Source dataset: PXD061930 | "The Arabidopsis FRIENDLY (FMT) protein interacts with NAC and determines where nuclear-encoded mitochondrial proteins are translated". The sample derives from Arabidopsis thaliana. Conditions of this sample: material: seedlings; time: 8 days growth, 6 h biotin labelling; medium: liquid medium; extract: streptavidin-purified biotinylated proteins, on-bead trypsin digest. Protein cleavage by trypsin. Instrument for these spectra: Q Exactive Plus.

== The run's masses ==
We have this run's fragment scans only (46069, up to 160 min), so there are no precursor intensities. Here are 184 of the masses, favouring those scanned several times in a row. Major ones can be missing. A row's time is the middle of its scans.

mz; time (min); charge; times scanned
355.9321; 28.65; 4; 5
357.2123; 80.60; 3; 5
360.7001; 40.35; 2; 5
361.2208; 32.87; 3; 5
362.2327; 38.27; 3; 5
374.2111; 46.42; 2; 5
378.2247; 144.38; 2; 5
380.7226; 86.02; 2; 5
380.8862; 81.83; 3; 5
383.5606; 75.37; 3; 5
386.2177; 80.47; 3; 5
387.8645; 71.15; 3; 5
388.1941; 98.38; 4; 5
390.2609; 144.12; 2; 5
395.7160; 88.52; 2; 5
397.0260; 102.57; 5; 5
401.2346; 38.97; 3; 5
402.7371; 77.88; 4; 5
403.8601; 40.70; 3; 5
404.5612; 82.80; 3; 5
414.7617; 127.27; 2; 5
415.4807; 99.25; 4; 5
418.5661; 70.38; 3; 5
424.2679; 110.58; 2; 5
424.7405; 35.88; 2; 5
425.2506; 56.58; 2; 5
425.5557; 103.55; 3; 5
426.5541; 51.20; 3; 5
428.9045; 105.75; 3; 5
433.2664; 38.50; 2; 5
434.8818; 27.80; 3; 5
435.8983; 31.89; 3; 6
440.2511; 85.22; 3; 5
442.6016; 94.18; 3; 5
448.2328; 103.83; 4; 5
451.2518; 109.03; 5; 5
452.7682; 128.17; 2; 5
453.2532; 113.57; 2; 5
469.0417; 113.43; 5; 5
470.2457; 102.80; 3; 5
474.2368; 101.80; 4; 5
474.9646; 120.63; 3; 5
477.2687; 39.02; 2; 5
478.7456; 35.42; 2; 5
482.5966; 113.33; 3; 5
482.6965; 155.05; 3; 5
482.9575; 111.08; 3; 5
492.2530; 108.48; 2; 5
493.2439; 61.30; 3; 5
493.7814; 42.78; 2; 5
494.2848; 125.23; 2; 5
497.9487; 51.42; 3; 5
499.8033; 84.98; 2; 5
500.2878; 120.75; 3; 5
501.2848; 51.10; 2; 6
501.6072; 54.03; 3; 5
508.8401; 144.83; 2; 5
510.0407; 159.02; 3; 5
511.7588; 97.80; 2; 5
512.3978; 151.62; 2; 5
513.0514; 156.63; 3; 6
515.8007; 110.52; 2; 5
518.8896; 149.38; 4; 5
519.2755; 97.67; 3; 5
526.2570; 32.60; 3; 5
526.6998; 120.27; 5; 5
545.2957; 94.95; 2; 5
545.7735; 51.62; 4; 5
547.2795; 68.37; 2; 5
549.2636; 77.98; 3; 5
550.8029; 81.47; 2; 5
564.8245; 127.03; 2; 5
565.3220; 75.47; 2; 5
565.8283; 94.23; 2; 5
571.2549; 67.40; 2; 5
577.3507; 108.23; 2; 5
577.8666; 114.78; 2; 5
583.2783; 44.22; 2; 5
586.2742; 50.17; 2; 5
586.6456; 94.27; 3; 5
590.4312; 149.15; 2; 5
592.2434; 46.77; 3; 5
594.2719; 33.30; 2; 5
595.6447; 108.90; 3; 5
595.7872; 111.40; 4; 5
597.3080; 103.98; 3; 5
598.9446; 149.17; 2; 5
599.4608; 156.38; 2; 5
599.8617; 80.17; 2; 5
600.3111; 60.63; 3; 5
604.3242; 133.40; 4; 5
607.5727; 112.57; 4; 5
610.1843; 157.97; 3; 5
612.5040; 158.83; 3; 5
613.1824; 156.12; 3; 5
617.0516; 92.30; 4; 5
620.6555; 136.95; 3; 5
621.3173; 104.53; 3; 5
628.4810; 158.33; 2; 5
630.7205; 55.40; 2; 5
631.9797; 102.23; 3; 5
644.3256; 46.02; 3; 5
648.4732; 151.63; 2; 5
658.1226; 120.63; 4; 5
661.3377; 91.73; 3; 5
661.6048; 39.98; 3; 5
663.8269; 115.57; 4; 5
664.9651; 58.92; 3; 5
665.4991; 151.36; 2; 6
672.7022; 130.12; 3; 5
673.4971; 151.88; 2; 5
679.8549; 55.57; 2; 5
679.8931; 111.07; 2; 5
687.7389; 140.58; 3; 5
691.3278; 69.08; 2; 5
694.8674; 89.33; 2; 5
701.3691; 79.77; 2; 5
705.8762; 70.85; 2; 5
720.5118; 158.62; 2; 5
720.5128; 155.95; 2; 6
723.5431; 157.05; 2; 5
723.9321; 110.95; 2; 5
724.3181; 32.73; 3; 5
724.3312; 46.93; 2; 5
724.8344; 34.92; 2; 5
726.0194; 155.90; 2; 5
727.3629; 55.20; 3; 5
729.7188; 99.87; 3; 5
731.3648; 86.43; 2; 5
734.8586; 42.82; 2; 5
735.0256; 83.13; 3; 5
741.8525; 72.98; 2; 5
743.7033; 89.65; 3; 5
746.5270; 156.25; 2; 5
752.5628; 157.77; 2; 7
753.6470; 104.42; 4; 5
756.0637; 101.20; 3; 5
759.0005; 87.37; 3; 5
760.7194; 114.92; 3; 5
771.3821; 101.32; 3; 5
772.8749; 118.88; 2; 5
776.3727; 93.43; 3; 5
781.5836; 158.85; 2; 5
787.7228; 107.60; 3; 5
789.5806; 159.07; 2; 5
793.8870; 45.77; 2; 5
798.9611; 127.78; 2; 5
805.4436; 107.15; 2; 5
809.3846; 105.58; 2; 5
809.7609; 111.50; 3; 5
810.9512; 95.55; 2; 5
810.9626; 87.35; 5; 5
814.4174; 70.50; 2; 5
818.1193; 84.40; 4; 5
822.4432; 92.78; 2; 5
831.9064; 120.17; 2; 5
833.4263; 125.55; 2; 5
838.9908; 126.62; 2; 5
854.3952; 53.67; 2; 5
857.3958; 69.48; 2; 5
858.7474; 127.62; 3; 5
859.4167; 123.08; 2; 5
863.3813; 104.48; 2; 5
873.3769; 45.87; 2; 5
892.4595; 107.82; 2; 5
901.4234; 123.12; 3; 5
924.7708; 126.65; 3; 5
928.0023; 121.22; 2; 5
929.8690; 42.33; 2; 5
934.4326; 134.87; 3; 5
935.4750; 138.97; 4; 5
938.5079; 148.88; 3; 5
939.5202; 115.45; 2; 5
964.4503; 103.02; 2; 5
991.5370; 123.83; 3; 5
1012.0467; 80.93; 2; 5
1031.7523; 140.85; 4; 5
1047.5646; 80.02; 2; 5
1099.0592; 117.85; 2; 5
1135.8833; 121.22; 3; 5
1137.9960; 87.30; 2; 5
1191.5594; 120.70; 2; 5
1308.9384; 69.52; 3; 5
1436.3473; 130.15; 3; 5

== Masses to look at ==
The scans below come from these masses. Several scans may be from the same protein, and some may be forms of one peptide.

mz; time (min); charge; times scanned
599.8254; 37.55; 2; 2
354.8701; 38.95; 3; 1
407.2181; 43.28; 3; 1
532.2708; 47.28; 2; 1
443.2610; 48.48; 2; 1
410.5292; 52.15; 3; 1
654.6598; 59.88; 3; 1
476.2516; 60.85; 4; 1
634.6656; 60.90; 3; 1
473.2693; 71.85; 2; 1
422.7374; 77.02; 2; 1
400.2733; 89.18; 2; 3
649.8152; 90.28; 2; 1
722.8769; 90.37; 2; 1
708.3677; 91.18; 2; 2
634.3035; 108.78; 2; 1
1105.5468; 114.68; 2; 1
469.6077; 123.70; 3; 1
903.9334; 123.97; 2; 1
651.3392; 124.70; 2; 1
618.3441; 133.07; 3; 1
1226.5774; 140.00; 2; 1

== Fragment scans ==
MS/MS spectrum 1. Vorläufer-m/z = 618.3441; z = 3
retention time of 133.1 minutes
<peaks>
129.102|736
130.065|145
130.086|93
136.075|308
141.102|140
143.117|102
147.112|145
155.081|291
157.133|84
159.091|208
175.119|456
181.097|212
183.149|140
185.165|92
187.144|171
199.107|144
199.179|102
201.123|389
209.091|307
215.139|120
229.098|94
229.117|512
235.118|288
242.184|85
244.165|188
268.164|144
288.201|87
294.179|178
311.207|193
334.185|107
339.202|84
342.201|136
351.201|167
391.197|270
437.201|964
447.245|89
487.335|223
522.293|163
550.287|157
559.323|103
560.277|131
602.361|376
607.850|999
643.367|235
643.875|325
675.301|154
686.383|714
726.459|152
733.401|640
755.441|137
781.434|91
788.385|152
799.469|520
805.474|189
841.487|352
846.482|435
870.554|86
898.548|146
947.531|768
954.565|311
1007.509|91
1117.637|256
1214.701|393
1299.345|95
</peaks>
Interpretation: EPLDIAPGITLMDALKR - near certain
Interpreted peaks: 155.081 [int(PG)]; 175.119 [y1]; 187.144 [int(IT-CO)]; 199.107 [a2]; 201.123 [int(LD-CO)]; 209.091 [b2-H2O]; 215.139 [int(IT)]; 229.117 [int(LD)]; 242.184 [int(LK)]; 268.164 [int(PGI)]; 339.202 [int(IAPG)]; 342.201 [int(LDI)]; 437.201 [b4-H2O]; 487.335 [y4]; 550.287 [b5-H2O]; 559.323 [y10^2]; 602.361 [y5]; 607.850 [y11^2]; 643.367 [y12^2]; 733.401 [y6]; 846.482 [y7]; 947.531 [y8]; 1117.637 [y10]; 1214.701 [y11]

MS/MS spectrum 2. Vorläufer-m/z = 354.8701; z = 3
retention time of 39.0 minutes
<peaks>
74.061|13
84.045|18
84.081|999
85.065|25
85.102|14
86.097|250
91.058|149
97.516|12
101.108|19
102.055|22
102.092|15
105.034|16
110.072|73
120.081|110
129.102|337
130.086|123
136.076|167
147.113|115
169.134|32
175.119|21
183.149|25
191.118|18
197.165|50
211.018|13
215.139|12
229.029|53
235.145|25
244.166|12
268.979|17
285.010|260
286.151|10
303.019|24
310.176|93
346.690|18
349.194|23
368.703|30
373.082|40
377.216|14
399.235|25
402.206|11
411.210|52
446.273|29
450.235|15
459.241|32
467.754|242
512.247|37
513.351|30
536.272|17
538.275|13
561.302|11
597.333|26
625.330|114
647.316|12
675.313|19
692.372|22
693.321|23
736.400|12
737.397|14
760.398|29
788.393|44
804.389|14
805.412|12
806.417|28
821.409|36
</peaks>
Interpretation: KIERPEYK - near certain
Interpreted peaks: 74.061 [y1^2]; 84.045 [imm(E-H2O)]; 84.081 [imm(K-NH3)]; 86.097 [imm(L/I)]; 101.108 [a1]; 102.055 [imm(E)]; 129.102 [y1-H2O]; 130.086 [y1-NH3]; 136.076 [imm(Y)]; 147.113 [y1]; 310.176 [y2]; 346.690 [y5^2]; 349.194 [parent-NH3^3]; 368.703 [b6-NH3^2]; 377.216 [b6^2]; 399.235 [int(IER)]; 402.206 [y6-H2O^2]; 411.210 [y6^2]; 450.235 [b7-NH3^2]; 459.241 [y7-NH3^2]; 467.754 [y7^2]; 512.247 [int(ERPE)]; 536.272 [y4]; 692.372 [y5]; 736.400 [b6-NH3]; 804.389 [y6-NH3]; 821.409 [y6]

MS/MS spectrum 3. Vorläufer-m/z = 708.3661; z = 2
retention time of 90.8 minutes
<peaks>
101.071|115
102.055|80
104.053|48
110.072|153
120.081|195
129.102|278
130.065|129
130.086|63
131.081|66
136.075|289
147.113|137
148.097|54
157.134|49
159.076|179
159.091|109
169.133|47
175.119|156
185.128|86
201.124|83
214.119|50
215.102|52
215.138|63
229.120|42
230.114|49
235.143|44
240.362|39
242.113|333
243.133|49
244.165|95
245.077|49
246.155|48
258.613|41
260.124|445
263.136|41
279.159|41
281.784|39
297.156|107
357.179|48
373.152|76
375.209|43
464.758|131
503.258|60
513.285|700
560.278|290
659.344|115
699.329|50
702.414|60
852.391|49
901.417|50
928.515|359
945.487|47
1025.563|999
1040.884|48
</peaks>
Interpretation: unidentified

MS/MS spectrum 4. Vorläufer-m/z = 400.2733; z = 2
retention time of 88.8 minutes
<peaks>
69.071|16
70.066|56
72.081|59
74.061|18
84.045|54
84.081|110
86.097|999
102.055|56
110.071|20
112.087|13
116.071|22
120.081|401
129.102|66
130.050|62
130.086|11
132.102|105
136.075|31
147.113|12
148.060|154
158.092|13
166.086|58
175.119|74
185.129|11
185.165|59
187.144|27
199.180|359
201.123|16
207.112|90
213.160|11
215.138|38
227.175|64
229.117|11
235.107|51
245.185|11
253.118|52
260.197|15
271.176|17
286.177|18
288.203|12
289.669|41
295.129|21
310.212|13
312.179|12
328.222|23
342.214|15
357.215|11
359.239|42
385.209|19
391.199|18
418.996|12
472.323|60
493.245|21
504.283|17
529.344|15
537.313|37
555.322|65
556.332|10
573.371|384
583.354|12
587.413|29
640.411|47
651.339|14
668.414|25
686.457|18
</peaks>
Interpretation: LITLALR - near certain
Interpreted peaks: 74.061 [imm(T)]; 86.097 [imm(L/I)]; 112.087 [imm(R-NH3)]; 158.092 [y1-NH3]; 175.119 [y1]; 185.129 [int(LA)]; 187.144 [int(IT-CO)]; 199.180 [a2]; 215.138 [int(IT)]; 227.175 [b2]; 271.176 [y2-NH3]; 286.177 [int(TLA)]; 288.203 [y2]; 310.212 [b3-H2O]; 328.222 [b3]; 342.214 [y3-NH3]; 359.239 [y3]; 472.323 [y4]; 573.371 [y5]; 686.457 [y6]

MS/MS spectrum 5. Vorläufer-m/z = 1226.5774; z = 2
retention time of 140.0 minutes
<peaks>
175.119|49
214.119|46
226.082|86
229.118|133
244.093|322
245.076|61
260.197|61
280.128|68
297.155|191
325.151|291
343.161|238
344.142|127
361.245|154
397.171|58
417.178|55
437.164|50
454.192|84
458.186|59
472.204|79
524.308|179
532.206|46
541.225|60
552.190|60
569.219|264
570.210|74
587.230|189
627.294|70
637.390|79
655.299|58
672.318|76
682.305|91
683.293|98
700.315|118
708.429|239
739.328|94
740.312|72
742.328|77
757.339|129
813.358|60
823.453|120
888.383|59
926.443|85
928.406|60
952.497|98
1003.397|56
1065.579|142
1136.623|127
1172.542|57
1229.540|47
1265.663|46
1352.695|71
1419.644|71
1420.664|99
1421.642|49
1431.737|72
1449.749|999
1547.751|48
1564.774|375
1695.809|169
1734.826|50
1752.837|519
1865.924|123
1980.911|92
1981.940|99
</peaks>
Interpretation: ENVEDLGMDPSEALEDALYTLK - near certain
Interpreted peaks: 214.119 [int(NV)]; 226.082 [b2-H2O]; 229.118 [int(VE)]; 244.093 [b2]; 245.076 [int(ED)]; 260.197 [y2]; 325.151 [b3-H2O]; 343.161 [b3]; 361.245 [y3]; 417.178 [int(DLGM)]; 454.192 [b4-H2O]; 458.186 [int(NVED)]; 472.204 [b4]; 524.308 [y4]; 569.219 [b5-H2O]; 570.210 [b5-NH3]; 587.230 [b5]; 627.294 [int(PSEALE)]; 637.390 [y5]; 672.318 [a6]; 682.305 [b6-H2O]; 683.293 [b6-NH3]; 700.315 [b6]; 708.429 [y6]; 739.328 [b7-H2O]; 740.312 [b7-NH3]; 757.339 [b7]; 823.453 [y7]; 888.383 [b8]; 952.497 [y8]; 1003.397 [b9]; 1065.579 [y9]; 1136.623 [y10]; 1265.663 [y11]; 1352.695 [y12]; 1431.737 [y13-H2O]; 1449.749 [y13]; 1547.751 [y14-NH3]; 1564.774 [y14]; 1695.809 [y15]; 1734.826 [y16-H2O]; 1752.837 [y16]; 1865.924 [y17]

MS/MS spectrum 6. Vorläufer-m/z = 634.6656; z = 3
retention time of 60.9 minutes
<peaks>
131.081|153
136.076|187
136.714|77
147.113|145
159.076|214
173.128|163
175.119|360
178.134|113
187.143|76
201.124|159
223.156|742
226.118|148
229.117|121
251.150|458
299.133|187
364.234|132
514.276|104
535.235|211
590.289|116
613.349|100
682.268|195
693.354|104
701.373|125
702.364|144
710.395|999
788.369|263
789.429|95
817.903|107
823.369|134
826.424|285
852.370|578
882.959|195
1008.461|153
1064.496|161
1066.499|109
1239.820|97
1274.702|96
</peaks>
Interpretation: HIILDNNEDKPVTHTR - near certain
Interpreted peaks: 173.128 [int(VT-CO)]; 175.119 [y1]; 201.124 [int(VT)]; 223.156 [a2]; 229.117 [int(LD)]; 251.150 [b2]; 364.234 [b3]; 514.276 [y4]; 590.289 [y10-NH3^2]; 613.349 [y5]; 710.395 [y6]; 817.903 [y14-NH3^2]; 826.424 [y14^2]; 882.959 [y15^2]; 1064.496 [b9]

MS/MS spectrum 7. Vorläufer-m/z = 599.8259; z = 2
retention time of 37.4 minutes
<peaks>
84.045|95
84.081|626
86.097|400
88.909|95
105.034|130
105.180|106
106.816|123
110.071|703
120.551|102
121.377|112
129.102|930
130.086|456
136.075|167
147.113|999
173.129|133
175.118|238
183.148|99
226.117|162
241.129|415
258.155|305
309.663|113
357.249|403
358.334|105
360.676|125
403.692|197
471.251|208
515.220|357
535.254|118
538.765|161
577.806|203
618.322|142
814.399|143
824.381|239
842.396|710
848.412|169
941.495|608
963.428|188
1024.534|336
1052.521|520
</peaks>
Interpretation: TRPPSESSPLK - very likely
Interpreted peaks: 84.045 [imm(E-H2O)]; 84.081 [imm(K-NH3)]; 86.097 [imm(L/I)]; 129.102 [y1-H2O]; 130.086 [y1-NH3]; 147.113 [y1]; 241.129 [b2-NH3]; 258.155 [b2]; 357.249 [y3]; 471.251 [y9^2]; 814.399 [a8]; 824.381 [b8-H2O]; 842.396 [b8]; 941.495 [y9]; 1024.534 [a10]; 1052.521 [b10]

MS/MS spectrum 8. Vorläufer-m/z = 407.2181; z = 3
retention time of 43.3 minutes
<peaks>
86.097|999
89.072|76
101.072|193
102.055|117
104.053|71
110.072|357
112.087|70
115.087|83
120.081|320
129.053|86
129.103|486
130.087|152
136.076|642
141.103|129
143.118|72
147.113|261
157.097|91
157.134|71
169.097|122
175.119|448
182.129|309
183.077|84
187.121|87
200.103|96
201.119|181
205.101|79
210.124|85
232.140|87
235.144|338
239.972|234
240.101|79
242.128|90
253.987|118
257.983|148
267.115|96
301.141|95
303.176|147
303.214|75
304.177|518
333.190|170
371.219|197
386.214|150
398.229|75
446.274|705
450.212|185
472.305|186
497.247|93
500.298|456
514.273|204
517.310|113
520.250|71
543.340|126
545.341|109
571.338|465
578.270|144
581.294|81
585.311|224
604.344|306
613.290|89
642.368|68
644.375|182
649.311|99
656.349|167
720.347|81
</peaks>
Interpretation: RFPVAAQM(+15.99)QR - near certain
Interpreted peaks: 101.072 [imm(Q)]; 104.053 [imm(M)]; 112.087 [imm(R-NH3)]; 120.081 [imm(F)]; 175.119 [y1]; 201.119 [b3^2]; 303.176 [y2]; 304.177 [b2]; 386.214 [y3-CH4SO]; 450.212 [y3]; 472.305 [a4]; 500.298 [b4]; 514.273 [y4-CH4SO]; 543.340 [a5]; 571.338 [b5]; 578.270 [y4]; 585.311 [y5-CH4SO]; 642.368 [b6]; 649.311 [y5]; 656.349 [y6-CH4SO]; 720.347 [y6]

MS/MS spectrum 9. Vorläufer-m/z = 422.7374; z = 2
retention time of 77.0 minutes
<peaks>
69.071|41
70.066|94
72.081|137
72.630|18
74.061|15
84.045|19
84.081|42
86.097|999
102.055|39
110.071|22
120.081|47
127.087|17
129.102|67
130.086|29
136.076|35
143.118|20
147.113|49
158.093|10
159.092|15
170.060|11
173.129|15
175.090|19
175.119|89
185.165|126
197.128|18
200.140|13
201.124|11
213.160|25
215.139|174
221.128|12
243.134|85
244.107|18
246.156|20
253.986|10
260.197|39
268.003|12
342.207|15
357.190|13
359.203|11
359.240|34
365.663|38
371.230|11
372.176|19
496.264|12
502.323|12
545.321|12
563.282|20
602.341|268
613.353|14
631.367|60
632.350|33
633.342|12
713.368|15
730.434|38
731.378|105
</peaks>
Interpretation: IEGWLAR - near certain
Interpreted peaks: 84.045 [imm(E-H2O)]; 86.097 [imm(L/I)]; 102.055 [imm(E)]; 158.093 [y1-NH3]; 159.092 [imm(W)]; 175.119 [y1]; 215.139 [a2]; 243.134 [b2]; 244.107 [int(GW)]; 246.156 [y2]; 357.190 [y6-H2O^2]; 359.240 [y3]; 545.321 [y4]; 602.341 [y5]; 713.368 [y6-H2O]; 731.378 [y6]

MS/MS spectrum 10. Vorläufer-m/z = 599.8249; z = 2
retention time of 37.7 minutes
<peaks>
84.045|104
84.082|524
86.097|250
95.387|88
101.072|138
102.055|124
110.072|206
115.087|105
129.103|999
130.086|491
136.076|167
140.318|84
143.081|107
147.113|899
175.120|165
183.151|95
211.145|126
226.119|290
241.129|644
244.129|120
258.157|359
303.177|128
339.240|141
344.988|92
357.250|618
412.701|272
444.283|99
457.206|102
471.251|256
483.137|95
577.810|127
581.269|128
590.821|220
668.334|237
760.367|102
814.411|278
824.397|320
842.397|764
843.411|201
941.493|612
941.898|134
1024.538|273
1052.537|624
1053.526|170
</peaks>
Same precursor as scan 7 and at about the same time. Shared peaks include that scan's b2, b8, b10, y1, y3, y9 and y9^2.
Interpretation: TRPPSESSPLK - near certain
Interpreted peaks: 84.045 [imm(E-H2O)]; 84.082 [imm(K-NH3)]; 86.097 [imm(L/I)]; 102.055 [imm(E)]; 129.103 [y1-H2O]; 130.086 [y1-NH3]; 147.113 [y1]; 183.151 [int(PL-CO)]; 211.145 [int(PL)]; 241.129 [b2-NH3]; 258.157 [b2]; 339.240 [y3-H2O]; 357.250 [y3]; 412.701 [b8-H2O^2]; 444.283 [y4]; 471.251 [y9^2]; 590.821 [parent-H2O^2]; 668.334 [b6]; 814.411 [a8]; 824.397 [b8-H2O]; 842.397 [b8]; 941.493 [y9]; 1024.538 [a10]; 1052.537 [b10]

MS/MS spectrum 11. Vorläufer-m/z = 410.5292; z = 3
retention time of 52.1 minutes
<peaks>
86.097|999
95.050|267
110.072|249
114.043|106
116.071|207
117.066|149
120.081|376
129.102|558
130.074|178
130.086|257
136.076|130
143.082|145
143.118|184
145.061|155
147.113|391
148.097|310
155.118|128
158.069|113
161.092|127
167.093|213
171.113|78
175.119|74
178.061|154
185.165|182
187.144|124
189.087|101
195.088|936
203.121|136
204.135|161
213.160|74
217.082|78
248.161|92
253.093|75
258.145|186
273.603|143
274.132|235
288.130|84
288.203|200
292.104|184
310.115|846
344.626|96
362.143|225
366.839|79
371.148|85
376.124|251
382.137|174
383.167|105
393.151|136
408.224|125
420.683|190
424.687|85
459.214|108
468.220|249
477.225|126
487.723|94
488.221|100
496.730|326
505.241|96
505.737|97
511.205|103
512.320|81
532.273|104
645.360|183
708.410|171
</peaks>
Interpretation: no peptide assigned

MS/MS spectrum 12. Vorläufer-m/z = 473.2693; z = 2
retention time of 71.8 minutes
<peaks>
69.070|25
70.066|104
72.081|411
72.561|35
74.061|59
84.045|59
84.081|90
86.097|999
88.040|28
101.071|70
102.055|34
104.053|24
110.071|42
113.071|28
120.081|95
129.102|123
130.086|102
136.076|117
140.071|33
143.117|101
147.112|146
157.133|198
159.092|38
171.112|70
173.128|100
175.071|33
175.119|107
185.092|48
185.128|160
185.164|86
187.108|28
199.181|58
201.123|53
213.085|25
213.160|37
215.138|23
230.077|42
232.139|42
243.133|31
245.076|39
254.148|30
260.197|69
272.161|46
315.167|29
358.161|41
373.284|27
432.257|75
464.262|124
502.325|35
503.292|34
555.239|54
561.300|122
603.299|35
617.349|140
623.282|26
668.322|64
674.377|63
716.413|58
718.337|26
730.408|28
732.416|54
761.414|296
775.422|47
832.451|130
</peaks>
Interpretation: IASLESIGR - very likely
Interpreted peaks: 84.045 [imm(E-H2O)]; 86.097 [imm(L/I)]; 102.055 [imm(E)]; 143.117 [int(IG-CO)]; 157.133 [a2]; 171.112 [int(IG)]; 173.128 [int(SL-CO)]; 175.119 [y1]; 185.128 [b2]; 201.123 [int(SL)]; 215.138 [int(LE-CO)]; 232.139 [y2]; 243.133 [int(LE)]; 254.148 [b3-H2O]; 272.161 [b3]; 432.257 [y4]; 464.262 [parent-H2O^2]; 561.300 [y5]; 674.377 [y6]; 761.414 [y7]; 832.451 [y8]

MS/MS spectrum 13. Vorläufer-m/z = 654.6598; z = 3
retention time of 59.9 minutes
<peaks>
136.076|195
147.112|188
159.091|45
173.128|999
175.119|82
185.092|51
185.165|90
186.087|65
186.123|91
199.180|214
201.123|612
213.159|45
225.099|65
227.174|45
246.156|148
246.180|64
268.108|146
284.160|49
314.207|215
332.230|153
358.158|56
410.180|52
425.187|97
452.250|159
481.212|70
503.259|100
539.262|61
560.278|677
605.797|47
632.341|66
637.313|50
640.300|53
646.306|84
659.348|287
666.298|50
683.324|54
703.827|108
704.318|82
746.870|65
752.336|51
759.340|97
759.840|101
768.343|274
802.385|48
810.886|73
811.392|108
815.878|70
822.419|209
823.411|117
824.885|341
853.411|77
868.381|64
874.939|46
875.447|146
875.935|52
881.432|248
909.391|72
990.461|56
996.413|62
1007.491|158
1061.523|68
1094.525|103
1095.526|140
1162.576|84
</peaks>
Interpretation: SLLLEDETGEKDANDGKK - near certain
Interpreted peaks: 147.112 [y1]; 173.128 [a2]; 186.087 [int(AN)]; 186.123 [int(GK)]; 199.180 [int(LL-CO)]; 201.123 [b2]; 227.174 [int(LL)]; 314.207 [b3]; 332.230 [y3]; 632.341 [y6]; 637.313 [y12-H2O^2]; 646.306 [y12^2]; 703.827 [y13^2]; 759.340 [y14-H2O^2]; 759.840 [y14-NH3^2]; 768.343 [y14^2]; 815.878 [b15^2]; 824.885 [y15^2]; 875.447 [y8]; 881.432 [y16^2]; 1061.523 [y10]; 1162.576 [y11]

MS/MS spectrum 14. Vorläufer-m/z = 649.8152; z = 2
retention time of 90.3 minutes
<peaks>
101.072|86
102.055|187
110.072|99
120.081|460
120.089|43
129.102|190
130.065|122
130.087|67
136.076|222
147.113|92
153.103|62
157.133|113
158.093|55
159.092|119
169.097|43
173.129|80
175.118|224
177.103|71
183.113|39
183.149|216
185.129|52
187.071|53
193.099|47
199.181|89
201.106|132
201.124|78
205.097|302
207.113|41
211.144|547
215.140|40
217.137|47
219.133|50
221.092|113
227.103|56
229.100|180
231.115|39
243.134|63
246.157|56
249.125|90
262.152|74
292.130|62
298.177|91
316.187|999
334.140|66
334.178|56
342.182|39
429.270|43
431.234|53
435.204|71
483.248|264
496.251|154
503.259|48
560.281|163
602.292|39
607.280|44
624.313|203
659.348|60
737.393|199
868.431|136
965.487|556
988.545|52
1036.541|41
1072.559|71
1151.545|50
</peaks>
Interpretation: FGEPMIQGYTR - near certain
Interpreted peaks: 101.072 [imm(Q)]; 102.055 [imm(E)]; 120.081 [imm(F)]; 136.076 [imm(Y)]; 158.093 [y1-NH3]; 175.118 [y1]; 177.103 [a2]; 205.097 [b2]; 334.140 [b3]; 342.182 [int(PMI)]; 483.248 [y8^2]; 496.251 [y4]; 607.280 [y5-NH3]; 624.313 [y5]; 737.393 [y6]; 868.431 [y7]; 965.487 [y8]; 1151.545 [y10]

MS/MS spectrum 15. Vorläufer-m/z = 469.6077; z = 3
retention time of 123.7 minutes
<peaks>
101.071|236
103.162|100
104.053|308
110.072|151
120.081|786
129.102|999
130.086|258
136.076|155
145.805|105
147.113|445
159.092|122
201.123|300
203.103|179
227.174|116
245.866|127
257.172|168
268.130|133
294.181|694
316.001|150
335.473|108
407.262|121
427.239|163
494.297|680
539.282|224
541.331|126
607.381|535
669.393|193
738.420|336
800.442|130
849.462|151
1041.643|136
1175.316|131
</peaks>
Interpretation: LKEGLQMLSIFK - near certain
Interpreted peaks: 101.071 [imm(Q)]; 104.053 [imm(M)]; 120.081 [imm(F)]; 129.102 [y1-H2O]; 130.086 [y1-NH3]; 147.113 [y1]; 201.123 [int(LS)]; 294.181 [y2]; 407.262 [y3]; 494.297 [y4]; 541.331 [b5]; 607.381 [y5]; 669.393 [b6]; 738.420 [y6]

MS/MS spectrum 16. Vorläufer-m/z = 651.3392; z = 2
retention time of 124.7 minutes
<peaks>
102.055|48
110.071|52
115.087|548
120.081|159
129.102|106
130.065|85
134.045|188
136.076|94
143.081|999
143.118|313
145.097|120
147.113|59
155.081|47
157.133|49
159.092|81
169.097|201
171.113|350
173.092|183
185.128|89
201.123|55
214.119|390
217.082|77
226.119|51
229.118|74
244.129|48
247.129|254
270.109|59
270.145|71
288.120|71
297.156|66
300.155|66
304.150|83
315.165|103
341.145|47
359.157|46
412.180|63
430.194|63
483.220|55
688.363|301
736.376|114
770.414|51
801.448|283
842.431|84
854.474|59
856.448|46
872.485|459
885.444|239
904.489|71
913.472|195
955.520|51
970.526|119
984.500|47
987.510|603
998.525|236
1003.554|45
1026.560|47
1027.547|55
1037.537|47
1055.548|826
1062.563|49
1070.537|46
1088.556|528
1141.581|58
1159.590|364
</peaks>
Interpretation: AAATDALRDLGLD - near certain
Interpreted peaks: 115.087 [a2]; 134.045 [y1]; 143.081 [b2]; 143.118 [int(LG-CO)]; 145.097 [int(AT-CO)]; 155.081 [int(AT-H2O)]; 157.133 [int(AL-CO)]; 171.113 [int(LG)]; 173.092 [int(AT)]; 185.128 [int(AL)]; 214.119 [b3]; 217.082 [int(TD)]; 226.119 [int(AAT-H2O)]; 229.118 [y2-H2O]; 244.129 [int(AAT)]; 247.129 [y2]; 270.109 [int(ATD-H2O)]; 288.120 [int(ATD)]; 297.156 [b4-H2O]; 300.155 [int(DAL)]; 304.150 [y3]; 315.165 [b4]; 359.157 [int(AATD)]; 412.180 [b5-H2O]; 430.194 [b5]; 483.220 [b6-H2O]; 688.363 [y6]; 770.414 [b8]; 801.448 [y7]; 854.474 [y8-H2O]; 872.485 [y8]; 885.444 [b9]; 970.526 [a10]; 987.510 [y9]; 998.525 [b10]; 1027.547 [a11]; 1037.537 [b11-H2O]; 1055.548 [b11]; 1070.537 [y10-H2O]; 1088.556 [y10]; 1141.581 [y11-H2O]; 1159.590 [y11]

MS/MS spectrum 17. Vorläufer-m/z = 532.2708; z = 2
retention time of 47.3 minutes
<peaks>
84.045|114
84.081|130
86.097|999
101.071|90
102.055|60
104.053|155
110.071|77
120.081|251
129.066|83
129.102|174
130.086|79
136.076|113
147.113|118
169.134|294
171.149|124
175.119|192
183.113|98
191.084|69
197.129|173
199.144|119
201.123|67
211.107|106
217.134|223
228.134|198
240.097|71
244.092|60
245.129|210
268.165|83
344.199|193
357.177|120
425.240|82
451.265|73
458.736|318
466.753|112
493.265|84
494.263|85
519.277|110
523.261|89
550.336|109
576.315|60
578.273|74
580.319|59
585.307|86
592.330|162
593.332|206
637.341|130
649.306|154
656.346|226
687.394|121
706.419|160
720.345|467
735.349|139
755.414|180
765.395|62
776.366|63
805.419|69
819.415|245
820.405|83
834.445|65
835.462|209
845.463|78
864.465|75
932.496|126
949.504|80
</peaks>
Relative to scan 8, the neutral mass is about 156.11 Da lighter. Shared peaks include that scan's y1, y4, y5 and y6. Shifted by that mass: that scan's b4 to 344.199 (b3 here).
Interpretation: FPVAAQM(+15.99)QR - near certain
Interpreted peaks: 84.045 [imm(Q-NH3)]; 101.071 [imm(Q)]; 104.053 [imm(M)]; 120.081 [imm(F)]; 175.119 [y1]; 217.134 [a2]; 245.129 [b2]; 268.165 [int(PVA)]; 344.199 [b3]; 458.736 [y8^2]; 523.261 [parent-H2O^2]; 578.273 [y4]; 585.307 [y5-CH4SO]; 649.306 [y5]; 656.346 [y6-CH4SO]; 720.345 [y6]; 755.414 [y7-CH4SO]; 819.415 [y7]

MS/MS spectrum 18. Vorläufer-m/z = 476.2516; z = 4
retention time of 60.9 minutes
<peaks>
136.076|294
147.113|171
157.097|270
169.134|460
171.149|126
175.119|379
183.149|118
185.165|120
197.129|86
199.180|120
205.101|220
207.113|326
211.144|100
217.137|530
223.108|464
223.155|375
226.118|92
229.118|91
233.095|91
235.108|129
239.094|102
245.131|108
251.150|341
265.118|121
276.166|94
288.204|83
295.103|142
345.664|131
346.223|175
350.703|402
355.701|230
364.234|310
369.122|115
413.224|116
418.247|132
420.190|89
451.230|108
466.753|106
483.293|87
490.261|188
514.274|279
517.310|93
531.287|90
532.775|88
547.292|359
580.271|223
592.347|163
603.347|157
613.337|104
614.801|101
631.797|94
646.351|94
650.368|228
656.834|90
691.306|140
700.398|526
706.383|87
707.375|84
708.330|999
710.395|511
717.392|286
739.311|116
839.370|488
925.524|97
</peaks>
Same neutral mass as scan 6, in a different charge state and at about the same time. Recurring here: that scan's b2, b3, y1, y4, y5 and y6.
Interpretation: HIILDNNEDKPVTHTR - near certain
Interpreted peaks: 175.119 [y1]; 207.113 [y3^2]; 223.155 [a2]; 251.150 [b2]; 276.166 [y2]; 346.223 [b3-H2O]; 355.701 [y6^2]; 364.234 [b3]; 413.224 [y3]; 514.274 [y4]; 532.775 [y9-H2O^2]; 592.347 [b5]; 613.337 [y5]; 706.383 [b6]; 710.395 [y6]

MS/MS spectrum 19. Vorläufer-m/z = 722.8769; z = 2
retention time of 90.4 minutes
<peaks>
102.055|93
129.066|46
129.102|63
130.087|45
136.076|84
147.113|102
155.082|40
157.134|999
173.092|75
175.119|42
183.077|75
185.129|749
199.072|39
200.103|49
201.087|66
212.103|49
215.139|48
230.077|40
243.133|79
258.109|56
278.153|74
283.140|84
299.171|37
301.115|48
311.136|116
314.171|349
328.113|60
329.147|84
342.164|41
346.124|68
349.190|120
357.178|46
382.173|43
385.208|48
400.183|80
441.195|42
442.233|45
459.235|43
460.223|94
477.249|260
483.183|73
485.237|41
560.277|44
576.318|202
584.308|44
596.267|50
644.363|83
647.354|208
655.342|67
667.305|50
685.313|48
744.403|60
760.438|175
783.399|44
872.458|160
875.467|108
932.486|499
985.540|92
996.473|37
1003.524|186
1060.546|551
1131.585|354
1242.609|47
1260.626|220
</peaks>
Interpretation: AIEAGAGDLAVQAMK - near certain
Interpreted peaks: 102.055 [imm(E)]; 129.066 [int(AG)]; 129.102 [y1-H2O]; 130.087 [y1-NH3]; 147.113 [y1]; 157.134 [a2]; 173.092 [int(EA-CO)]; 183.077 [int(EA-H2O)]; 185.129 [b2]; 200.103 [int(QA)]; 201.087 [int(EA)]; 215.139 [int(IE-CO)]; 243.133 [int(IE)]; 258.109 [int(EAG)]; 278.153 [y2]; 299.171 [int(AVQ)]; 301.115 [int(GAGD)]; 314.171 [b3]; 329.147 [int(EAGA)]; 349.190 [y3]; 357.178 [int(AGDL)]; 385.208 [b4]; 442.233 [b5]; 459.235 [y4-H2O]; 460.223 [y4-NH3]; 477.249 [y4]; 576.318 [y5]; 647.354 [y6]; 667.305 [b8-H2O]; 685.313 [b8]; 760.438 [y7]; 875.467 [y8]; 932.486 [y9]; 1003.524 [y10]; 1060.546 [y11]; 1131.585 [y12]; 1242.609 [y13-H2O]; 1260.626 [y13]
Probably co-isolated: ESELIQDNALGVR/2 at m/z 722.38, with 175.119 [y1]; 346.124 [b3]; 744.403 [y7]; 872.458 [y8]; 985.540 [y9]

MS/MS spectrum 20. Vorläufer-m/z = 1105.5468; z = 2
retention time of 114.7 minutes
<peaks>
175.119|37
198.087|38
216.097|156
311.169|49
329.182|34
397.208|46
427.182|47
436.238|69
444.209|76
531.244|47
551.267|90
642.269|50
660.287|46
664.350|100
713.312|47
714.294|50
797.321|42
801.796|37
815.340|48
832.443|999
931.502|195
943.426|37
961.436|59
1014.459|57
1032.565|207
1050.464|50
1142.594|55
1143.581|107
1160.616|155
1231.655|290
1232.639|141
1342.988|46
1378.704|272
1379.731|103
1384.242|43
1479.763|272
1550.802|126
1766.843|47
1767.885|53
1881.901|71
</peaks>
Interpretation: NTLDSEATFAQTVPALDSTTK - near certain
Interpreted peaks: 198.087 [b2-H2O]; 216.097 [b2]; 311.169 [b3-H2O]; 329.182 [b3]; 397.208 [int(PALD)]; 427.182 [b4-NH3]; 436.238 [y4]; 444.209 [b4]; 531.244 [b5]; 551.267 [y5]; 642.269 [b6-H2O]; 660.287 [b6]; 664.350 [y6]; 713.312 [b7-H2O]; 714.294 [b7-NH3]; 815.340 [b8-NH3]; 832.443 [y8]; 931.502 [y9]; 961.436 [b9-H2O]; 1032.565 [y10]; 1050.464 [b10]; 1142.594 [y11-H2O]; 1143.581 [y11-NH3]; 1160.616 [y11]; 1231.655 [y12]; 1378.704 [y13]; 1479.763 [y14]; 1550.802 [y15]; 1881.901 [y18]

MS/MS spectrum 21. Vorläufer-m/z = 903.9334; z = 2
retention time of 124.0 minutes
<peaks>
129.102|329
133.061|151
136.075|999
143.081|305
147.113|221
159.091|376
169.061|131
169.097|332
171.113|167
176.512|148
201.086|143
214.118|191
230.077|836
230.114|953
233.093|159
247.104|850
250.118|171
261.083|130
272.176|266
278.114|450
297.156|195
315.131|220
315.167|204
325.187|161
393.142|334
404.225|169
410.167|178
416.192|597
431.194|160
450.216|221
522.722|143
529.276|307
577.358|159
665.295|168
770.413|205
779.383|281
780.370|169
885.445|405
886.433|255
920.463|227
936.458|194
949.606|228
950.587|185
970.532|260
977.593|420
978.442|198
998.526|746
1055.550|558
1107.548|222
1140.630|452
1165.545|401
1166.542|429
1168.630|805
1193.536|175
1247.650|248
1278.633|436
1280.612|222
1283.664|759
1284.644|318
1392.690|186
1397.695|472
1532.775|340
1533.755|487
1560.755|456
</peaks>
Compared with scan 16, this peptide measures about 505.19 Da heavier. Shared peaks include scan 16's b2, b3, b4, b8, b9, b10 and b11. Shifted by that mass: that scan's y6 to 1193.536 (y10 here).
Interpretation: AAATDALRDLGLDNYNN - near certain
Interpreted peaks: 133.061 [y1]; 136.075 [imm(Y)]; 143.081 [b2]; 171.113 [int(LG)]; 214.118 [b3]; 230.077 [y2-NH3]; 247.104 [y2]; 250.118 [int(NY-CO)]; 278.114 [int(NY)]; 297.156 [b4-H2O]; 315.167 [b4]; 393.142 [y3-NH3]; 410.167 [y3]; 770.413 [b8]; 885.445 [b9]; 970.532 [a10]; 998.526 [b10]; 1055.550 [b11]; 1140.630 [a12]; 1168.630 [b12]; 1193.536 [y10]; 1283.664 [b13]; 1397.695 [b14]; 1532.775 [a15]; 1560.755 [b15]

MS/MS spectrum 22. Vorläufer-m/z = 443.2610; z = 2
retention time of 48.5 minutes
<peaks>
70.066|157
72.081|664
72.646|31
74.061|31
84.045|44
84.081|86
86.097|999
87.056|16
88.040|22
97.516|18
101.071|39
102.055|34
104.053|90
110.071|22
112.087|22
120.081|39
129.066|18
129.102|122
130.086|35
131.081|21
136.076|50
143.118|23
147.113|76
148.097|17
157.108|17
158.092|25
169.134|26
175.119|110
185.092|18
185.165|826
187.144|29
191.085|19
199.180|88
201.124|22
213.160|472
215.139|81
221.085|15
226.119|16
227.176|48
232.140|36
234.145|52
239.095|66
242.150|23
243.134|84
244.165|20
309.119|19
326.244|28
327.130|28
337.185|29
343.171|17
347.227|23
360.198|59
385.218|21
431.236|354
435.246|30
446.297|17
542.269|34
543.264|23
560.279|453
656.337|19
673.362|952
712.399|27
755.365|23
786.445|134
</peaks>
Interpretation: VLLEAQGR - near certain
Interpreted peaks: 72.081 [imm(V)]; 84.045 [imm(E-H2O)]; 86.097 [imm(L/I)]; 101.071 [imm(Q)]; 102.055 [imm(E)]; 112.087 [imm(R-NH3)]; 157.108 [y1-H2O]; 158.092 [y1-NH3]; 175.119 [y1]; 185.165 [a2]; 199.180 [int(LL-CO)]; 213.160 [b2]; 215.139 [int(LE-CO)]; 227.176 [int(LL)]; 232.140 [y2]; 243.134 [int(LE)]; 326.244 [b3]; 337.185 [y6^2]; 343.171 [y3-NH3]; 360.198 [y3]; 385.218 [y7-NH3^2]; 431.236 [y4]; 542.269 [y5-H2O]; 560.279 [y5]; 656.337 [y6-NH3]; 673.362 [y6]; 786.445 [y7]

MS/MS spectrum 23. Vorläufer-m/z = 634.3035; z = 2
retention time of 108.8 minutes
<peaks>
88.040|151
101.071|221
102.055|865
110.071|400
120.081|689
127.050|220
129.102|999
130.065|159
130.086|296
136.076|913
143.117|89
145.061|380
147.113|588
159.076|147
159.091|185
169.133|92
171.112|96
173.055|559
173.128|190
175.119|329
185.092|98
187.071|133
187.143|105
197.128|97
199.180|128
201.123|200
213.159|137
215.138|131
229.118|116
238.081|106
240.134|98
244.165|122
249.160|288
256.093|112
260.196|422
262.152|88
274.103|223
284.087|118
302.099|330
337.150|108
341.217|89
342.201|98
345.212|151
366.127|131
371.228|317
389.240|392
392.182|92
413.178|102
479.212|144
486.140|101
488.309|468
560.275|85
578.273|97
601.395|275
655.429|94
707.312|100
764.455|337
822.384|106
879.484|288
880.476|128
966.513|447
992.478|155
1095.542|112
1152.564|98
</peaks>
Interpretation: N(+0.98)GESDYLVELK - near certain
Interpreted peaks: 88.040 [a1]; 102.055 [imm(E)]; 129.102 [y1-H2O]; 130.086 [y1-NH3]; 136.076 [imm(Y)]; 145.061 [a2]; 147.113 [y1]; 159.076 [int(GE-CO)]; 173.055 [b2]; 187.071 [int(GE)]; 201.123 [int(VE-CO)]; 213.159 [int(LV)]; 229.118 [int(VE)]; 260.196 [y2]; 274.103 [a3]; 284.087 [b3-H2O]; 302.099 [b3]; 342.201 [int(LVE)]; 366.127 [int(SDY)]; 371.228 [y3-H2O]; 389.240 [y3]; 392.182 [int(DYL)]; 479.212 [int(SDYL)]; 486.140 [b5-H2O]; 488.309 [y4]; 601.395 [y5]; 764.455 [y6]; 879.484 [y7]; 966.513 [y8]; 1152.564 [y10]

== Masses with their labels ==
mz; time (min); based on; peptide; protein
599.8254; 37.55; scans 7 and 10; TRPPSESSPLK; hypothetical protein (A0A7G2DRK2)
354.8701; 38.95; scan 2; KIERPEYK; GLX1
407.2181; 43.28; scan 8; RFPVAAQM(+15.99)QR; Armadillo repeat-containing protein 6 (A0A654FVD8)
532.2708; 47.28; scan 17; FPVAAQM(+15.99)QR; Armadillo repeat-containing protein 6 (A0A654FVD8)
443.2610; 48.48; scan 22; VLLEAQGR; AP1M2
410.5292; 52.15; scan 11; unknown; -
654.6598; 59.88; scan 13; SLLLEDETGEKDANDGKK; URT1
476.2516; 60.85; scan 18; HIILDNNEDKPVTHTR; hypothetical protein (A0A7G2DRK2)
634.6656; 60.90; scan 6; HIILDNNEDKPVTHTR; hypothetical protein (A0A7G2DRK2)
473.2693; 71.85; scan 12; IASLESIGR; At4g27120
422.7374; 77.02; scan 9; IEGWLAR; PGI1
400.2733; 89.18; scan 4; LITLALR; Armadillo repeat-containing protein 6 (A0A654FVD8)
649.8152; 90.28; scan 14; FGEPMIQGYTR; At1g74260
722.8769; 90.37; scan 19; AIEAGAGDLAVQAMK; Armadillo repeat-containing protein 6 (A0A654FVD8)
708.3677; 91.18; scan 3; unknown; -
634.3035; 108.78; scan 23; N(+0.98)GESDYLVELK; hypothetical protein (A0A7G2DRK2)
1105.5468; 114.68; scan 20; NTLDSEATFAQTVPALDSTTK; hypothetical protein (A0A7G2DRK2)
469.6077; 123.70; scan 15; LKEGLQMLSIFK; hypothetical protein (A0A7G2DRK2)
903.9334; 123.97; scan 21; AAATDALRDLGLDNYNN; Armadillo repeat-containing protein 6 (A0A654FVD8)
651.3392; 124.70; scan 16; AAATDALRDLGLD; Armadillo repeat-containing protein 6 (A0A654FVD8)
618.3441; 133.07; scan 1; EPLDIAPGITLMDALKR; At1g74260
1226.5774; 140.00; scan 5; ENVEDLGMDPSEALEDALYTLK; Armadillo repeat-containing protein 6 (A0A654FVD8)

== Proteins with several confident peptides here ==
- Scans 1 and 14: 2 peptides of Probable phosphoribosylformylglycinamidine synthase, chloroplastic/mitochondrial (At1g74260, Q9M8D3). These scans cover residues 481-491 and 731-747 of its 1407 residues.
- Scans 4, 5, 8, 16, 17, 19 and 21: 7 peptides of Armadillo repeat-containing protein 6 (At4g33945, A0A654FVD8). These scans cover residues 17-38, 348-354, 383-407 and 448-464 of its 464 residues.
- Scans 6, 7, 10, 15, 18, 20 and 23: 5 peptides of hypothetical protein (AT9943_LOCUS809, A0A7G2DRK2). These scans cover residues 6-26, 176-186, 195-205, 340-355 and 362-373 of its 820 residues.